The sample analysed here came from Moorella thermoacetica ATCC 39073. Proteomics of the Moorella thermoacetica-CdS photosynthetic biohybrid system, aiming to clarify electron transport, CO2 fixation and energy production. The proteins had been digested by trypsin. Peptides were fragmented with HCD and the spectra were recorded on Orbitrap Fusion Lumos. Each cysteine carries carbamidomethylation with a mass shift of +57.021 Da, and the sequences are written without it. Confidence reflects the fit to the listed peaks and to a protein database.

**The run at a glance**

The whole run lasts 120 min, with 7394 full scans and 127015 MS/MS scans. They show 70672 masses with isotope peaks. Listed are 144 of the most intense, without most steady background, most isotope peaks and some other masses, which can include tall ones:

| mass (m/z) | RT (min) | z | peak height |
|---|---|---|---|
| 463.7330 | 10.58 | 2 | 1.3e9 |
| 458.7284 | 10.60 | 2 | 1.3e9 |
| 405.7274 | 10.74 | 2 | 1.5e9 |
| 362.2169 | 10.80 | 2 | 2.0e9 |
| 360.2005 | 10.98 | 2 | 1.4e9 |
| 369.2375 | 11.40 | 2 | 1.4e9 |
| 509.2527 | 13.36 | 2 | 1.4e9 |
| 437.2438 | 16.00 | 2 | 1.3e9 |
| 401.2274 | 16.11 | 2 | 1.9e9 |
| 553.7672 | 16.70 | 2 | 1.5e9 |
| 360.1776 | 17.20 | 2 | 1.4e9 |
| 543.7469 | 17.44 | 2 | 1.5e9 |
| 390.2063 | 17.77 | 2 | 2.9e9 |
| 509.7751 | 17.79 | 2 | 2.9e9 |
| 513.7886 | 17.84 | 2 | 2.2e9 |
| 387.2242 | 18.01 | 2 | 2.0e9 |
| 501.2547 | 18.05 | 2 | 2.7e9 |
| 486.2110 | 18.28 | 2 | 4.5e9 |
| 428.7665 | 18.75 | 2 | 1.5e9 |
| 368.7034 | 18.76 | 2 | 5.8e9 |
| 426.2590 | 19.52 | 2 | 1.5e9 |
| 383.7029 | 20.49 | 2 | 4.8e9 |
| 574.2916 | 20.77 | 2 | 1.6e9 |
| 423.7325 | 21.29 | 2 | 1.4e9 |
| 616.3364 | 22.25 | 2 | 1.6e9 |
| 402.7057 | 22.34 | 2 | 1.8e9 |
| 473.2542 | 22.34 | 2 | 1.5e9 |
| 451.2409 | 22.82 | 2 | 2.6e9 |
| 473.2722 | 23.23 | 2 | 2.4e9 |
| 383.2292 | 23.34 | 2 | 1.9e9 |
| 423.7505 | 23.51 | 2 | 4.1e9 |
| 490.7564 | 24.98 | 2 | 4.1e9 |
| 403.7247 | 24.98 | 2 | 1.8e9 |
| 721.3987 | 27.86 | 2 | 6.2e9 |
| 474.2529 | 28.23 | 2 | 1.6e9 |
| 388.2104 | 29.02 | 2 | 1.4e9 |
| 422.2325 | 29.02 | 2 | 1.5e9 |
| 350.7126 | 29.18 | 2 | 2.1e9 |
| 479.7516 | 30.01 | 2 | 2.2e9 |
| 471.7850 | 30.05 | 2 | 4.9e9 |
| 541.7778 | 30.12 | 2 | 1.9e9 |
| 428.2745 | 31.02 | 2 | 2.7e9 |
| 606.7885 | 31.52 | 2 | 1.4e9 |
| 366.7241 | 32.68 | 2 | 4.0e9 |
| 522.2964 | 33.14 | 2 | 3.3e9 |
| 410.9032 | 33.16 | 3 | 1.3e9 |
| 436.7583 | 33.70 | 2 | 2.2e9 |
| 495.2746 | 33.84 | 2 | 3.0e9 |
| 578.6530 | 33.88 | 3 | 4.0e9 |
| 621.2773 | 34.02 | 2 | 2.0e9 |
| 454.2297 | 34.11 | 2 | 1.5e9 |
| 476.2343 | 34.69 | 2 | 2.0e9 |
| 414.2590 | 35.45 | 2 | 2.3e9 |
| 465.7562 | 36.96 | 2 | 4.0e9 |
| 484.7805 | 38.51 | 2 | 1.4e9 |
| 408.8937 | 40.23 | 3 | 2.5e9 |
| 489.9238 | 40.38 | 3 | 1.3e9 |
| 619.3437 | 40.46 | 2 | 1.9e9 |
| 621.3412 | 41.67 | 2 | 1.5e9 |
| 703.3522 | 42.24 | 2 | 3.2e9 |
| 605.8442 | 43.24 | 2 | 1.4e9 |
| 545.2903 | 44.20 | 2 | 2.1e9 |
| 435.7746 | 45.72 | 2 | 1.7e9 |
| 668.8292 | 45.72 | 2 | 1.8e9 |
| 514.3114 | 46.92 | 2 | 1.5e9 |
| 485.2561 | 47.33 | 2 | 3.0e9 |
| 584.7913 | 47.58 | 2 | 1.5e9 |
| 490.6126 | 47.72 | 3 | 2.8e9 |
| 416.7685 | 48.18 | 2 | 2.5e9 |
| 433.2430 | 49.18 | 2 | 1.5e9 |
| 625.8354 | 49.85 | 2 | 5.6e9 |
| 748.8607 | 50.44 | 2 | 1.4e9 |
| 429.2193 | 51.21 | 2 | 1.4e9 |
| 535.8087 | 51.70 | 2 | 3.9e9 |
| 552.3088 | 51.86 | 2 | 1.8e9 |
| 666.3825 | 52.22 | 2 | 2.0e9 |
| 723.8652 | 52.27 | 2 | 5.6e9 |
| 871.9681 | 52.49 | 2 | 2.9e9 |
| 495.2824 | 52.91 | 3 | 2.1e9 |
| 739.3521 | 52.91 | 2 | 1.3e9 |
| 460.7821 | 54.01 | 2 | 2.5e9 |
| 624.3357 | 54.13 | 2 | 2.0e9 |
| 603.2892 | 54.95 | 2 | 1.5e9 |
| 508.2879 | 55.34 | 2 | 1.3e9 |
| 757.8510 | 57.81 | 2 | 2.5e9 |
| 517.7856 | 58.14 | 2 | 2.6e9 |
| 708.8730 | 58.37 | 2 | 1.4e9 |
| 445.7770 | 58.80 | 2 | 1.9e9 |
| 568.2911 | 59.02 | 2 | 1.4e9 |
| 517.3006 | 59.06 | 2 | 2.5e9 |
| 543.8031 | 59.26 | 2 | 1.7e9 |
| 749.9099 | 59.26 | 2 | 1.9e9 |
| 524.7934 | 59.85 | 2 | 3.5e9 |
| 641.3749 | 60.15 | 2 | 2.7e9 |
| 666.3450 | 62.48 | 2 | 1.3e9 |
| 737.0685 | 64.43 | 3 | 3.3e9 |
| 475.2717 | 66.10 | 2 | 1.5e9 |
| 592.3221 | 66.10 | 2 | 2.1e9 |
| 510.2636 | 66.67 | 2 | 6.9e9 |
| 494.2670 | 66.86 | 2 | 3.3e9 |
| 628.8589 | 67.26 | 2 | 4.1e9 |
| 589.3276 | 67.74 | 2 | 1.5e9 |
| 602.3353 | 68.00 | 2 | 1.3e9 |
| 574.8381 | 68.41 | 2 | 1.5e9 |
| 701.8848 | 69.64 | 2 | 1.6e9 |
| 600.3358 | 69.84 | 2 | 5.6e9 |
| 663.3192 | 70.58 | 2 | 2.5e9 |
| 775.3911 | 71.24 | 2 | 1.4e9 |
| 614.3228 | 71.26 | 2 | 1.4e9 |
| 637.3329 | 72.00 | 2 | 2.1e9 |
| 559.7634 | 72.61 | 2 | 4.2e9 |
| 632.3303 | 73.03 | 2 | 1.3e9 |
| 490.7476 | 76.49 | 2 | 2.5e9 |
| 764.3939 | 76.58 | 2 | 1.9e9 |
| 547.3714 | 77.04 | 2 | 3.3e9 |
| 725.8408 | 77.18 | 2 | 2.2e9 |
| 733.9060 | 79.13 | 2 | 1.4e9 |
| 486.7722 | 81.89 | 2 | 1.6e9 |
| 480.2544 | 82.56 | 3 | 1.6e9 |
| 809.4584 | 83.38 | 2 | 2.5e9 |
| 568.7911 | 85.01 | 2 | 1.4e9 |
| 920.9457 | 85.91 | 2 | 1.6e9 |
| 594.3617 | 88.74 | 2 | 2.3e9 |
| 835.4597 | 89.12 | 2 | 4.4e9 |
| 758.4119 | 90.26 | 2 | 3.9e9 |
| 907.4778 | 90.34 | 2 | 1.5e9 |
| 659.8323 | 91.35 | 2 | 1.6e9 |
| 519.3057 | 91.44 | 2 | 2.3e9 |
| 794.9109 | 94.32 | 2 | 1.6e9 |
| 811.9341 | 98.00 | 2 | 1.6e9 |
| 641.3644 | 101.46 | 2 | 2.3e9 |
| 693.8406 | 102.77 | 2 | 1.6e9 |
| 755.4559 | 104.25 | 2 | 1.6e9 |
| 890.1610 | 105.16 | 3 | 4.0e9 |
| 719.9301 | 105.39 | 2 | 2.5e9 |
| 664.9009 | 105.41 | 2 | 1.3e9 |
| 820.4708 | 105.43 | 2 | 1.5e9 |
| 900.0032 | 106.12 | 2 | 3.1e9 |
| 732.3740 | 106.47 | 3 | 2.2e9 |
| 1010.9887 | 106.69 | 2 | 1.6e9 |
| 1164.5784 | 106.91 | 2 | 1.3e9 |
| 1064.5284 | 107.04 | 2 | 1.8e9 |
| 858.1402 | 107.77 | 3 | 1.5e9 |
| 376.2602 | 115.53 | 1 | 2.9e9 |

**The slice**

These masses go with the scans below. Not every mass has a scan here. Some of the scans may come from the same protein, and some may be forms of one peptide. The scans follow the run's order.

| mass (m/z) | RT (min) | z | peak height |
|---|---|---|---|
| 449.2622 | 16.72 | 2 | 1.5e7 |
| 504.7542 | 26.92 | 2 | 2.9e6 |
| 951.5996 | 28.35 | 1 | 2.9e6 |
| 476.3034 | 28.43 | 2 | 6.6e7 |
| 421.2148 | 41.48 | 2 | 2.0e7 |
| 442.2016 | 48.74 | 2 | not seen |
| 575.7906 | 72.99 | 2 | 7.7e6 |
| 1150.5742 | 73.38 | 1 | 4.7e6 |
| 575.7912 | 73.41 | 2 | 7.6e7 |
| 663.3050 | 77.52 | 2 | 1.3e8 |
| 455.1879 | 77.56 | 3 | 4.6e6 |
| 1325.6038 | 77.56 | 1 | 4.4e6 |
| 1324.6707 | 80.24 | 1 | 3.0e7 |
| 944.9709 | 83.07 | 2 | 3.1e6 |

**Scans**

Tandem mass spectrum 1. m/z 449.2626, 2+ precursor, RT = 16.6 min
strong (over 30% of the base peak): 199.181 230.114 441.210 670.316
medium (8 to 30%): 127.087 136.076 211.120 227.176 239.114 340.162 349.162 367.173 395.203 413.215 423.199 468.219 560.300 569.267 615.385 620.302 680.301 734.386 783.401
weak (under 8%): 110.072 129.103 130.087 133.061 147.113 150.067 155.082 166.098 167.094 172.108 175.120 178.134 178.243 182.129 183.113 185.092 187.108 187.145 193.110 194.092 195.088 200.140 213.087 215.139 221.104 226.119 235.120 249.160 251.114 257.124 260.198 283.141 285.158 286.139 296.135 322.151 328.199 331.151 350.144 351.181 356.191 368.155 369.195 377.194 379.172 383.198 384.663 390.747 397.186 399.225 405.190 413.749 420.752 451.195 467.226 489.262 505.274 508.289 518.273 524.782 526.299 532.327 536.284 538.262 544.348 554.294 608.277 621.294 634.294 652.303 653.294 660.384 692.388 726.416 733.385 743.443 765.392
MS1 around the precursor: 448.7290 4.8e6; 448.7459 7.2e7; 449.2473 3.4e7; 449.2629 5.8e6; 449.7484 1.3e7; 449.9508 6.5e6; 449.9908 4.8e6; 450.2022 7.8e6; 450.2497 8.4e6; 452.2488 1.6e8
Proposed sequence: GPQAANVIK (90%)
Source protein: Cold-shock DNA-binding protein family (Moth_0226, Q2RLX8)
Labelled peaks: y1 (147.113), y2 (260.198), y5 (544.348), y6 (615.385), y7 (743.443), y8^2 (420.752), b2 (155.082), b3 (283.141), y1-H2O (129.103), y1-NH3 (130.087), y7-NH3 (726.416), b7-NH3 (621.294), b8-NH3 (734.386), a2 (127.087)

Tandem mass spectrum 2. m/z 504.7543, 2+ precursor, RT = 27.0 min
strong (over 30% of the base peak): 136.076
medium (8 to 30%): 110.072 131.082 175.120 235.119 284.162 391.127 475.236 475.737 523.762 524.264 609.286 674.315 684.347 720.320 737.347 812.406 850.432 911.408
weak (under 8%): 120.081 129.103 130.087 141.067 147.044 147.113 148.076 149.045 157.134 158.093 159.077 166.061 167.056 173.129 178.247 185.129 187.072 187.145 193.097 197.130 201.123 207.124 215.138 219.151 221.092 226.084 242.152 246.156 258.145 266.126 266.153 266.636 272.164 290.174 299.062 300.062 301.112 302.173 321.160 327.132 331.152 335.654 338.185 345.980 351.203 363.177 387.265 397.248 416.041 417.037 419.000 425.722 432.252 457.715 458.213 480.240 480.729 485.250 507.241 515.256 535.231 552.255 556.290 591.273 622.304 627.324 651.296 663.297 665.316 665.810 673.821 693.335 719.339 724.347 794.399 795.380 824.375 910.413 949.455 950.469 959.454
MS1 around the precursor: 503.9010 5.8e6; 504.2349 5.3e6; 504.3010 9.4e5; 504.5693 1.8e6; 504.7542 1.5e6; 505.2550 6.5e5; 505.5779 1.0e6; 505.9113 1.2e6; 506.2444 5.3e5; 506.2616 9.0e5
Proposed sequence: SAIQEEGFK (99%)
Source protein: Cold-shock DNA-binding protein family (Moth_0226, Q2RLX8)
Labelled peaks: y1 (147.113), y3 (351.203), y4 (480.240), y5 (609.286), y6 (737.347), y7 (850.432), y7^2 (425.722), b2 (159.077), b3 (272.164), y1-H2O (129.103), y1-NH3 (130.087), y5-H2O (591.273), y6-H2O (719.339), y6-NH3 (720.320), b2-H2O (141.067), a2 (131.082), imm(F) (120.081)

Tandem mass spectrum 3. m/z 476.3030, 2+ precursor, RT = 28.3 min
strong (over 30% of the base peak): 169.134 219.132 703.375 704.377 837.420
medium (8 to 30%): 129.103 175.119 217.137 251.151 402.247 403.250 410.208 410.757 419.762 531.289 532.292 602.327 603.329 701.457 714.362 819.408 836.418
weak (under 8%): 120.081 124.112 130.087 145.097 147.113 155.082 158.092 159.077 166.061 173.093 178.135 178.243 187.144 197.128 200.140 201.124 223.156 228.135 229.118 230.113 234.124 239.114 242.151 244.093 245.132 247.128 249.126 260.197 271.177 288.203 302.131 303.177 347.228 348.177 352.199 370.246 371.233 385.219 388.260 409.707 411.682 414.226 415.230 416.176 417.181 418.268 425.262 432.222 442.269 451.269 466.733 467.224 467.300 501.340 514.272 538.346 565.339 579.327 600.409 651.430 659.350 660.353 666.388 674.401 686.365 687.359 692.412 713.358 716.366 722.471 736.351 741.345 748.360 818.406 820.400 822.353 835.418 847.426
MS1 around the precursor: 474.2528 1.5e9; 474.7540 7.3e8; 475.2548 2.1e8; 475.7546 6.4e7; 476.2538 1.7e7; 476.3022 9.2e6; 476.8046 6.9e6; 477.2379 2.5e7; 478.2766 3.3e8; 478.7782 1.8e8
Proposed sequence: LHTVLQLK (90%)
Source protein: Phenylacetate-coenzyme A ligase (Moth_2278, Q2RG74)
Labelled peaks: y1 (147.113), y2 (260.197), y3 (388.260), y4 (501.340), y5 (600.409), y6 (701.457), y7^2 (419.762), b2 (251.151), b3 (352.199), b4 (451.269), b6 (692.412), b7^2 (403.250), y1-H2O (129.103), y1-NH3 (130.087), y3-H2O (370.246), y3-NH3 (371.233), y7-H2O^2 (410.757), b6-H2O (674.401), a2 (223.156), precursor-H2O^2 (467.300)

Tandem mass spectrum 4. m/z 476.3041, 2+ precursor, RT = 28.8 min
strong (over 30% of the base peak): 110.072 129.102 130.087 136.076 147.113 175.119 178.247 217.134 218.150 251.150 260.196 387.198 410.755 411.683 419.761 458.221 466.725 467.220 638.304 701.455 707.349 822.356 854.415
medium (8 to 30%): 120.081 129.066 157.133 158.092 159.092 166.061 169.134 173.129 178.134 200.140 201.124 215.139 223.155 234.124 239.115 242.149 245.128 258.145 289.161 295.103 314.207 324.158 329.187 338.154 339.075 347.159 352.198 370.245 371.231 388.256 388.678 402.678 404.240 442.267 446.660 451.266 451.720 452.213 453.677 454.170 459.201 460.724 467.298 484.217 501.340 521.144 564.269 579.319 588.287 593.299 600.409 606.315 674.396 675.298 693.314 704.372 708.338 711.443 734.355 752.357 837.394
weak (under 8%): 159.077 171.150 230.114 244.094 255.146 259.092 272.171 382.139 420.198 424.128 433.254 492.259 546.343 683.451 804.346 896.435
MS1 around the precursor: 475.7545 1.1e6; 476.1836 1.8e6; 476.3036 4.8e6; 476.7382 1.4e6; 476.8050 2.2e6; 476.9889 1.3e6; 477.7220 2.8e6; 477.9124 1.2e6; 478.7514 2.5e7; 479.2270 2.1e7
The same precursor as scan 3 and at about the same time. Recurring here: that scan's b4, y1, y2, y3, y4, y5, y6 and y7^2.
Proposed sequence: LHTVLQLK (99%)
Source protein: Phenylacetate-coenzyme A ligase (Moth_2278, Q2RG74)
Labelled peaks: y1 (147.113), y2 (260.196), y3 (388.256), y4 (501.340), y5 (600.409), y6 (701.455), y7^2 (419.761), b2 (251.150), b3 (352.198), b4 (451.266), y1-H2O (129.102), y1-NH3 (130.087), y3-H2O (370.245), y3-NH3 (371.231), y6-H2O (683.451), y7-H2O^2 (410.755), b4-H2O (433.254), b4-H2O^2 (217.134), b5-H2O (546.343), b6-H2O (674.396), a2 (223.155), precursor-H2O^2 (467.298), int. TVL (314.207), int. TVLQ (442.267), imm(H) (110.072)

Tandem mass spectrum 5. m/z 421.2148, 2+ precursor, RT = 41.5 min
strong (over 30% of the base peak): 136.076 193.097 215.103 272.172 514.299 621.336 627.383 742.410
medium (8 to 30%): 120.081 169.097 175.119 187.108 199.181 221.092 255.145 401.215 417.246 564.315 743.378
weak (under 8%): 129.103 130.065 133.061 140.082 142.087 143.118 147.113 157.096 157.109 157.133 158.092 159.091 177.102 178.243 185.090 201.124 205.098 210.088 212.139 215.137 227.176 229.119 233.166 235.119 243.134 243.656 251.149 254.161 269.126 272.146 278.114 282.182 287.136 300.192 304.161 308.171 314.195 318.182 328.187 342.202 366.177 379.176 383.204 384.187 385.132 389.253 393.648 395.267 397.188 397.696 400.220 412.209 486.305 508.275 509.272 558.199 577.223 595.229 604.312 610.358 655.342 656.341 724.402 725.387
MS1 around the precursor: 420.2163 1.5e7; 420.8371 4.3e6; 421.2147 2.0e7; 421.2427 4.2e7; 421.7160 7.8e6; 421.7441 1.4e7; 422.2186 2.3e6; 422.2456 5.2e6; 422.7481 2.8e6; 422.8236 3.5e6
Proposed sequence: GYGFIER (99%)
Source protein: Cold-shock DNA-binding protein family (Moth_0226, Q2RLX8)
Labelled peaks: y1 (175.119), y2 (304.161), y3 (417.246), y4 (564.315), y5 (621.336), b2 (221.092), b3 (278.114), y1-H2O (157.109), y1-NH3 (158.092), y2-NH3 (287.136), y3-NH3 (400.220), y5-NH3 (604.312), y6-NH3^2 (384.187), a2 (193.097), precursor-H2O^2 (412.209), int. GFI (318.182), imm(F) (120.081), imm(Y) (136.076)
Probable co-eluting peptide: VDLLEPR [z=2] - b2 (215.103), y2 (272.172), b3 (328.187), y3 (401.215), y4 (514.299), y5 (627.383), y6 (742.410)

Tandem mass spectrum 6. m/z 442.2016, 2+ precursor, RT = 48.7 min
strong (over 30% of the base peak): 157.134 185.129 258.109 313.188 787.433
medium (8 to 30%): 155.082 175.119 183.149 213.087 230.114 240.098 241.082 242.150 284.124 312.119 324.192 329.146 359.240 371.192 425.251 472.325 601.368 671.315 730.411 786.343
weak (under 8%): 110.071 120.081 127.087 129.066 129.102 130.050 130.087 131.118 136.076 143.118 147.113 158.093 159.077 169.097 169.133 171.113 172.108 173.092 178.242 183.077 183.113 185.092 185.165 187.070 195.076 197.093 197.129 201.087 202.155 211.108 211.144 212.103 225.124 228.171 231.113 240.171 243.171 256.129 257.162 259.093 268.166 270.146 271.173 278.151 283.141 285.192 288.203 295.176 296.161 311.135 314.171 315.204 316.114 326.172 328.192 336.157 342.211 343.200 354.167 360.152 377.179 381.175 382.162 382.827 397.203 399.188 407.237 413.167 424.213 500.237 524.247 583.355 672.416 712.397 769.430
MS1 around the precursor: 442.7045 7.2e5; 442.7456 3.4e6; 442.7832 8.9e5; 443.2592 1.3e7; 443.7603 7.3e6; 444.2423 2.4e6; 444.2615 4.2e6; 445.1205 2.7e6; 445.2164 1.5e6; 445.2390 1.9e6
Proposed sequence: PDFFSDR (65%)
Source protein: Phenylacetate-coenzyme A ligase (Moth_2278, Q2RG74), if the peptide is right
Labelled peaks: y1 (175.119), y3 (377.179), y4 (524.247), y5 (671.315), y6 (786.343), b2 (213.087), b3 (360.152), y1-NH3 (158.093), b2-H2O (195.076), a2 (185.092), imm(F) (120.081)

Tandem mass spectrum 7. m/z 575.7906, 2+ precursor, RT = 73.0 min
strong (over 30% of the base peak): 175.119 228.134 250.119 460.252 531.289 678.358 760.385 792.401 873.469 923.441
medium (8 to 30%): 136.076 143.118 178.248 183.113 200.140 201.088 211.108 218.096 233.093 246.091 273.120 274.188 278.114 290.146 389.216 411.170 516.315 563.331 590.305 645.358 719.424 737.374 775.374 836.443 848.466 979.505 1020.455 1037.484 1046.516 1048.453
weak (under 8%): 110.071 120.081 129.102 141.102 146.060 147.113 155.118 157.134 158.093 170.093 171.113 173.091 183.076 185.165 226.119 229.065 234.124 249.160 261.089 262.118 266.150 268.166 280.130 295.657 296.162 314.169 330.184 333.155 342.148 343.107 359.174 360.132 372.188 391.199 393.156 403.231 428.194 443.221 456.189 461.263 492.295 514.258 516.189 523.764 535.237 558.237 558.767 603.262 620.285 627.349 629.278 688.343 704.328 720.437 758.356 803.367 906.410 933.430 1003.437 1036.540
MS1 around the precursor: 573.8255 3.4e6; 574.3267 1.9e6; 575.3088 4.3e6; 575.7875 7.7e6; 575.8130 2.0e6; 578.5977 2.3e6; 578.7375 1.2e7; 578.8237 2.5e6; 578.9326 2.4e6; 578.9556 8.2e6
Proposed sequence: NYLDELEVR (99%)
Source protein: Phenylacetate-coenzyme A ligase (Moth_2278, Q2RG74)
Labelled peaks: y1 (175.119), y2 (274.188), y3 (403.231), y4 (516.315), y5 (645.358), y6 (760.385), y7 (873.469), y8 (1036.540), b2 (278.114), b3 (391.199), y1-NH3 (158.093), y5-H2O (627.349), b2-NH3 (261.089), a2 (250.119), imm(Y) (136.076)

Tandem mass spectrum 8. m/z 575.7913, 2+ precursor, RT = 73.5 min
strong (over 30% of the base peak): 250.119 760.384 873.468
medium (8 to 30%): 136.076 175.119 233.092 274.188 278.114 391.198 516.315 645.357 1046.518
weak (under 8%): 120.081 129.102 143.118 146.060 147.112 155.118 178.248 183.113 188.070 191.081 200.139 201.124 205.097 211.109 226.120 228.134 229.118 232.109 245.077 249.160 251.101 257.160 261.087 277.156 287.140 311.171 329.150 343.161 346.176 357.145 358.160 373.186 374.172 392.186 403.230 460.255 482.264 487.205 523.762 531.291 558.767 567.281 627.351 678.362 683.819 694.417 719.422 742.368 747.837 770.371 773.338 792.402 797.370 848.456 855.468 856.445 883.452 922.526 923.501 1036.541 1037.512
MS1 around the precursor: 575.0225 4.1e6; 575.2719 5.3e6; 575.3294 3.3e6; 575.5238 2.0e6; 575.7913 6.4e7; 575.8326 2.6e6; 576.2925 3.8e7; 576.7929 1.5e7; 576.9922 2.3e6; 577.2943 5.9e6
The same precursor as scan 7 and at about the same time. The peaks in common include that scan's y1, y2, y3, y4, y5, y6, y7 and y8.
Proposed sequence: NYLDELEVR (99%)
Source protein: Phenylacetate-coenzyme A ligase (Moth_2278, Q2RG74)
Labelled peaks: y1 (175.119), y2 (274.188), y3 (403.230), y4 (516.315), y5 (645.357), y6 (760.384), y7 (873.468), y8 (1036.541), b2 (278.114), b3 (391.198), y2-NH3 (257.160), y5-H2O (627.351), y6-H2O (742.368), y7-NH3 (856.445), b2-NH3 (261.087), b3-H2O (373.186), b3-NH3 (374.172), a2 (250.119), precursor-NH3^2 (567.281), int. LD-CO (201.124), int. LD (229.118), int. DE (245.077), int. YL-CO (249.160), int. YL (277.156), int. LDE (358.160), int. DELE (487.205), imm(Y) (136.076)

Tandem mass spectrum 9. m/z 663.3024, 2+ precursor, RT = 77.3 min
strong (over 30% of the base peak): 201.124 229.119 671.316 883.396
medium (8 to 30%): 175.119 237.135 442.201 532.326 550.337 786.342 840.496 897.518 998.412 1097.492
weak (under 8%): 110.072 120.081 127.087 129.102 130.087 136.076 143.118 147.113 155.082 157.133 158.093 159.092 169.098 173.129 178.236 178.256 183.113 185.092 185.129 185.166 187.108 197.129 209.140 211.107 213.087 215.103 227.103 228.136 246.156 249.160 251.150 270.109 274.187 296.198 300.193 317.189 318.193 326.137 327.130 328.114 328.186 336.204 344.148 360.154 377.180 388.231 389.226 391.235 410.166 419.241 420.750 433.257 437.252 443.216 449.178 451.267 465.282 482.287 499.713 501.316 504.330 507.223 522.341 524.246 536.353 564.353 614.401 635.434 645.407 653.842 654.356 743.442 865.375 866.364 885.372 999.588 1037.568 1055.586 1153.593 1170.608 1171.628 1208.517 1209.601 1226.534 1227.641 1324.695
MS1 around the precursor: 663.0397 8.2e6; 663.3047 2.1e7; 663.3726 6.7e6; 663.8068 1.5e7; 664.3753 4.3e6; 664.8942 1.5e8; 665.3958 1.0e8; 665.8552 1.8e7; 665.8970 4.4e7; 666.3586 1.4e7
Proposed sequence: VEVDPDFFSDR (99%)
Source protein: Phenylacetate-coenzyme A ligase (Moth_2278, Q2RG74)
Labelled peaks: y1 (175.119), y3 (377.180), y4 (524.246), y5 (671.316), y6 (786.342), y7 (883.396), y7^2 (442.201), y8^2 (499.713), y9 (1097.492), y10 (1226.534), b2 (229.119), b3 (328.186), b4 (443.216), y1-NH3 (158.093), y3-NH3 (360.154), y4-NH3 (507.223), y7-NH3 (866.364), y10-H2O (1208.517), b2-H2O (211.107), a2 (201.124), a3 (300.193), int. DP-CO (185.092), int. VD-CO (187.108), int. DP (213.087), int. VD (215.103), int. EVD-H2O (326.137), int. DPD (328.114), int. EVD (344.148), imm(F) (120.081)
Probable co-eluting peptide: HVVTLIPGDGTGPELIAAAR [z=3] - b2 (237.135), y2 (246.156), b3 (336.204), y4 (388.231), b4 (437.252), y5 (501.316), b5 (550.337), y6 (614.401), y7 (743.442), y8 (840.496), y9 (897.518), y11 (1055.586), y12 (1170.608), y13 (1227.641), y14 (1324.695)

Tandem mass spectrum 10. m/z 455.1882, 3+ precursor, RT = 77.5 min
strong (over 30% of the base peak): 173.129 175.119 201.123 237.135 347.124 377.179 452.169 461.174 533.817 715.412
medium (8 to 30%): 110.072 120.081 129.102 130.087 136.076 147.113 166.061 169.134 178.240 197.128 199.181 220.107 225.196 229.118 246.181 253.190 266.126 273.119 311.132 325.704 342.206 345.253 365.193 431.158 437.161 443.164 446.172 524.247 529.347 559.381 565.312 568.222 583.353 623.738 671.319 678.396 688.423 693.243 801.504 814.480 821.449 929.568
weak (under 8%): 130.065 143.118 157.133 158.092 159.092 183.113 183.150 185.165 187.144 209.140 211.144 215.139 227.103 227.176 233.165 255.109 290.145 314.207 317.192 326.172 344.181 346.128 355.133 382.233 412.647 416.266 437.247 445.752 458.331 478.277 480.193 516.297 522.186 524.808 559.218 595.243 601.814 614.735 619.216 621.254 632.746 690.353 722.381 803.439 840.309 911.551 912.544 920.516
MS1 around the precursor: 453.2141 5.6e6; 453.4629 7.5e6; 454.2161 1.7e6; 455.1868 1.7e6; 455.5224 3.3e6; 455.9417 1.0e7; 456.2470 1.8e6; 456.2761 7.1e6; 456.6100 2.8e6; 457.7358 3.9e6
Relative to scan 9, this peptide measures about 37.95 Da heavier. The peaks in common include that scan's b2, y1, y3, y4 and y5. Moved by the same mass, divided by the ion's charge: scan 9's y7^2 to 461.174.
Proposed sequence: VEVDPDFFSDR plus a calcium ion in place of two protons (+37.947 Da), site not determined (90%)
Source protein: Phenylacetate-coenzyme A ligase (Moth_2278, Q2RG74)
Labelled peaks: y1 (175.119), y2 (290.145), y3 (377.179), y4 (524.247), y5 (671.319), y6^2 (412.647), y7^2 (461.174), y8^3 (346.128), y9^2 (568.222), y10^2 (632.746), b2 (229.118), b6 (693.243), b7 (840.309), y1-NH3 (158.092), y2-NH3 (273.119), y7-H2O^2 (452.169), y9-H2O^2 (559.218), y10-H2O^2 (623.738), a2 (201.123), imm(F) (120.081)

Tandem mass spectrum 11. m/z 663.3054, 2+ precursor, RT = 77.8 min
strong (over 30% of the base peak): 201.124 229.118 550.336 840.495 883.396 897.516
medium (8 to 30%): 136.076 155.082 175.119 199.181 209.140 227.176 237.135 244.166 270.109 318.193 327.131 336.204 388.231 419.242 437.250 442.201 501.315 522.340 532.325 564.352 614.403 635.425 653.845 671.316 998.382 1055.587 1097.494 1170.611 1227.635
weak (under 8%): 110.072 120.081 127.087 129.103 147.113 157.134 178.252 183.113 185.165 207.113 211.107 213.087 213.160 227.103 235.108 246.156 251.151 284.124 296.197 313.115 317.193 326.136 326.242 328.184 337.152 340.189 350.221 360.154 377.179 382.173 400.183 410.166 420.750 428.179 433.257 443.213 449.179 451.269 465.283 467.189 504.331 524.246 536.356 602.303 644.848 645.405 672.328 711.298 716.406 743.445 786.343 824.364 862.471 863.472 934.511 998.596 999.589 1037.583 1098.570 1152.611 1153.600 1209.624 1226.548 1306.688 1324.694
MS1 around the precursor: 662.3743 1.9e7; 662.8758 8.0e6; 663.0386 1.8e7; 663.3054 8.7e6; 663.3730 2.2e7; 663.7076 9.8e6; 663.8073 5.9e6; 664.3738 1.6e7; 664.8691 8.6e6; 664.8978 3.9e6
Same precursor as scan 9. Shared peaks include scan 9's y1, y3, y4, y5, y6, y7, y7^2 and y9.
Proposed sequence: VEVDPDFFSDR (99%)
Source protein: Phenylacetate-coenzyme A ligase (Moth_2278, Q2RG74)
Labelled peaks: y1 (175.119), y3 (377.179), y4 (524.246), y5 (671.316), y6 (786.343), y7 (883.396), y7^2 (442.201), y9 (1097.494), b2 (229.118), b3 (328.184), b4 (443.213), y3-NH3 (360.154), b2-H2O (211.107), a2 (201.124), imm(F) (120.081)
Probable co-eluting peptide: HVVTLIPGDGTGPELIAAAR [z=3] - b2 (237.135), y2 (246.156), y3 (317.193), b3 (336.204), y4 (388.231), b4 (437.250), y5 (501.315), b5 (550.336), y6 (614.403), y7 (743.445), y8 (840.495), y9 (897.516), y11 (1055.587), y12 (1170.611), y13 (1227.635), y14 (1324.694)

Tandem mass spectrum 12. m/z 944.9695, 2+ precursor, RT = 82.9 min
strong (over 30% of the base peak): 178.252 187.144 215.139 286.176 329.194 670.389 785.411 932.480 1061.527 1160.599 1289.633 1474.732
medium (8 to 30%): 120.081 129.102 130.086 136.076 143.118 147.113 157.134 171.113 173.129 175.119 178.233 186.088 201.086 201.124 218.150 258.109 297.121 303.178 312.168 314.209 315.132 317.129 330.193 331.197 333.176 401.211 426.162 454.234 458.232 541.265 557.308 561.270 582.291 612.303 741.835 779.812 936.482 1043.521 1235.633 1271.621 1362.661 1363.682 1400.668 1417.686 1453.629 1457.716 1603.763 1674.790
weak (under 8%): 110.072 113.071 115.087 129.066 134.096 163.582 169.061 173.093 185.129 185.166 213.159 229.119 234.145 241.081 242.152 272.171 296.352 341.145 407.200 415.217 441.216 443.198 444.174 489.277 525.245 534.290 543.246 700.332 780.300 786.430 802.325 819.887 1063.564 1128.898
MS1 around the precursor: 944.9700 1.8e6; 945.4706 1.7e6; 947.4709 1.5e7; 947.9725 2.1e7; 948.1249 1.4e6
Proposed sequence: TLAEGQEVEFDIVEGPR (99%)
Source protein: Cold-shock DNA-binding protein family (Moth_0226, Q2RLX8)
Labelled peaks: y1 (175.119), y2 (272.171), y3 (329.194), y4 (458.232), y5 (557.308), y6 (670.389), y7 (785.411), y8 (932.480), y9 (1061.527), y10 (1160.599), y11 (1289.633), y12 (1417.686), y13 (1474.732), y14 (1603.763), y15 (1674.790), b2 (215.139), b3 (286.176), b4 (415.217), y3-NH3 (312.168), y4-NH3 (441.216), y9-H2O (1043.521), y11-H2O (1271.621), y12-NH3 (1400.668), y13-NH3 (1457.716), b5-H2O (454.234), b6-H2O (582.291), a2 (187.144), int. LA-CO (157.134), int. AE-CO (173.093), int. LA (185.129), int. IV-CO (185.166), int. GQ (186.088), int. AE (201.086), int. EV-CO (201.124), int. IV (213.159), int. EV (229.119), int. QE (258.109), int. EGQ-H2O (297.121), int. EGQ (315.132), int. EGQE (444.174), imm(F) (120.081)

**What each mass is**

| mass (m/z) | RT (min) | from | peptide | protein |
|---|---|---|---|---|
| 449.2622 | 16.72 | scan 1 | GPQAANVIK | Cold-shock DNA-binding protein family (Q2RLX8) |
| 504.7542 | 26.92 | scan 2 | SAIQEEGFK | Cold-shock DNA-binding protein family (Q2RLX8) |
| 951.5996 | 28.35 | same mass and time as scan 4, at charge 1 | LHTVLQLK | Phenylacetate-coenzyme A ligase (Q2RG74) |
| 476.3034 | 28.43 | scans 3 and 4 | LHTVLQLK | Phenylacetate-coenzyme A ligase (Q2RG74) |
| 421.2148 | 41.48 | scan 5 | GYGFIER | Cold-shock DNA-binding protein family (Q2RLX8) |
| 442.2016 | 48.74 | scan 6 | PDFFSDR (uncertain) | Phenylacetate-coenzyme A ligase (Q2RG74), if the peptide is right |
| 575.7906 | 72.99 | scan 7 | NYLDELEVR | Phenylacetate-coenzyme A ligase (Q2RG74) |
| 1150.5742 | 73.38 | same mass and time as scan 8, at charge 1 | NYLDELEVR | Phenylacetate-coenzyme A ligase (Q2RG74) |
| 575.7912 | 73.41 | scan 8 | NYLDELEVR | Phenylacetate-coenzyme A ligase (Q2RG74) |
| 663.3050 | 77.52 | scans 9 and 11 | VEVDPDFFSDR | Phenylacetate-coenzyme A ligase (Q2RG74) |
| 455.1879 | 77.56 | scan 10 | VEVDPDFFSDR + a calcium ion in place of two protons (+37.947 Da) (site open) | Phenylacetate-coenzyme A ligase (Q2RG74) |
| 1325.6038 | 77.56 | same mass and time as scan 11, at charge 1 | VEVDPDFFSDR | Phenylacetate-coenzyme A ligase (Q2RG74) |
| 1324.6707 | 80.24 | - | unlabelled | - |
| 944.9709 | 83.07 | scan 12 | TLAEGQEVEFDIVEGPR | Cold-shock DNA-binding protein family (Q2RLX8) |

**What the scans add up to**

- Scans 1, 2, 5 and 12: 4 peptides of Cold-shock DNA-binding protein family (Moth_0226, Q2RLX8). These scans cover residues 13-19 and 30-64 of its 65 residues.
- Scans 3, 4, 7, 8, 9, 10 and 11: 3 peptides of Phenylacetate-coenzyme A ligase (Moth_2278, Q2RG74). These scans cover residues 364-383 and 398-405 of its 430 residues. Scan 6 may belong here too.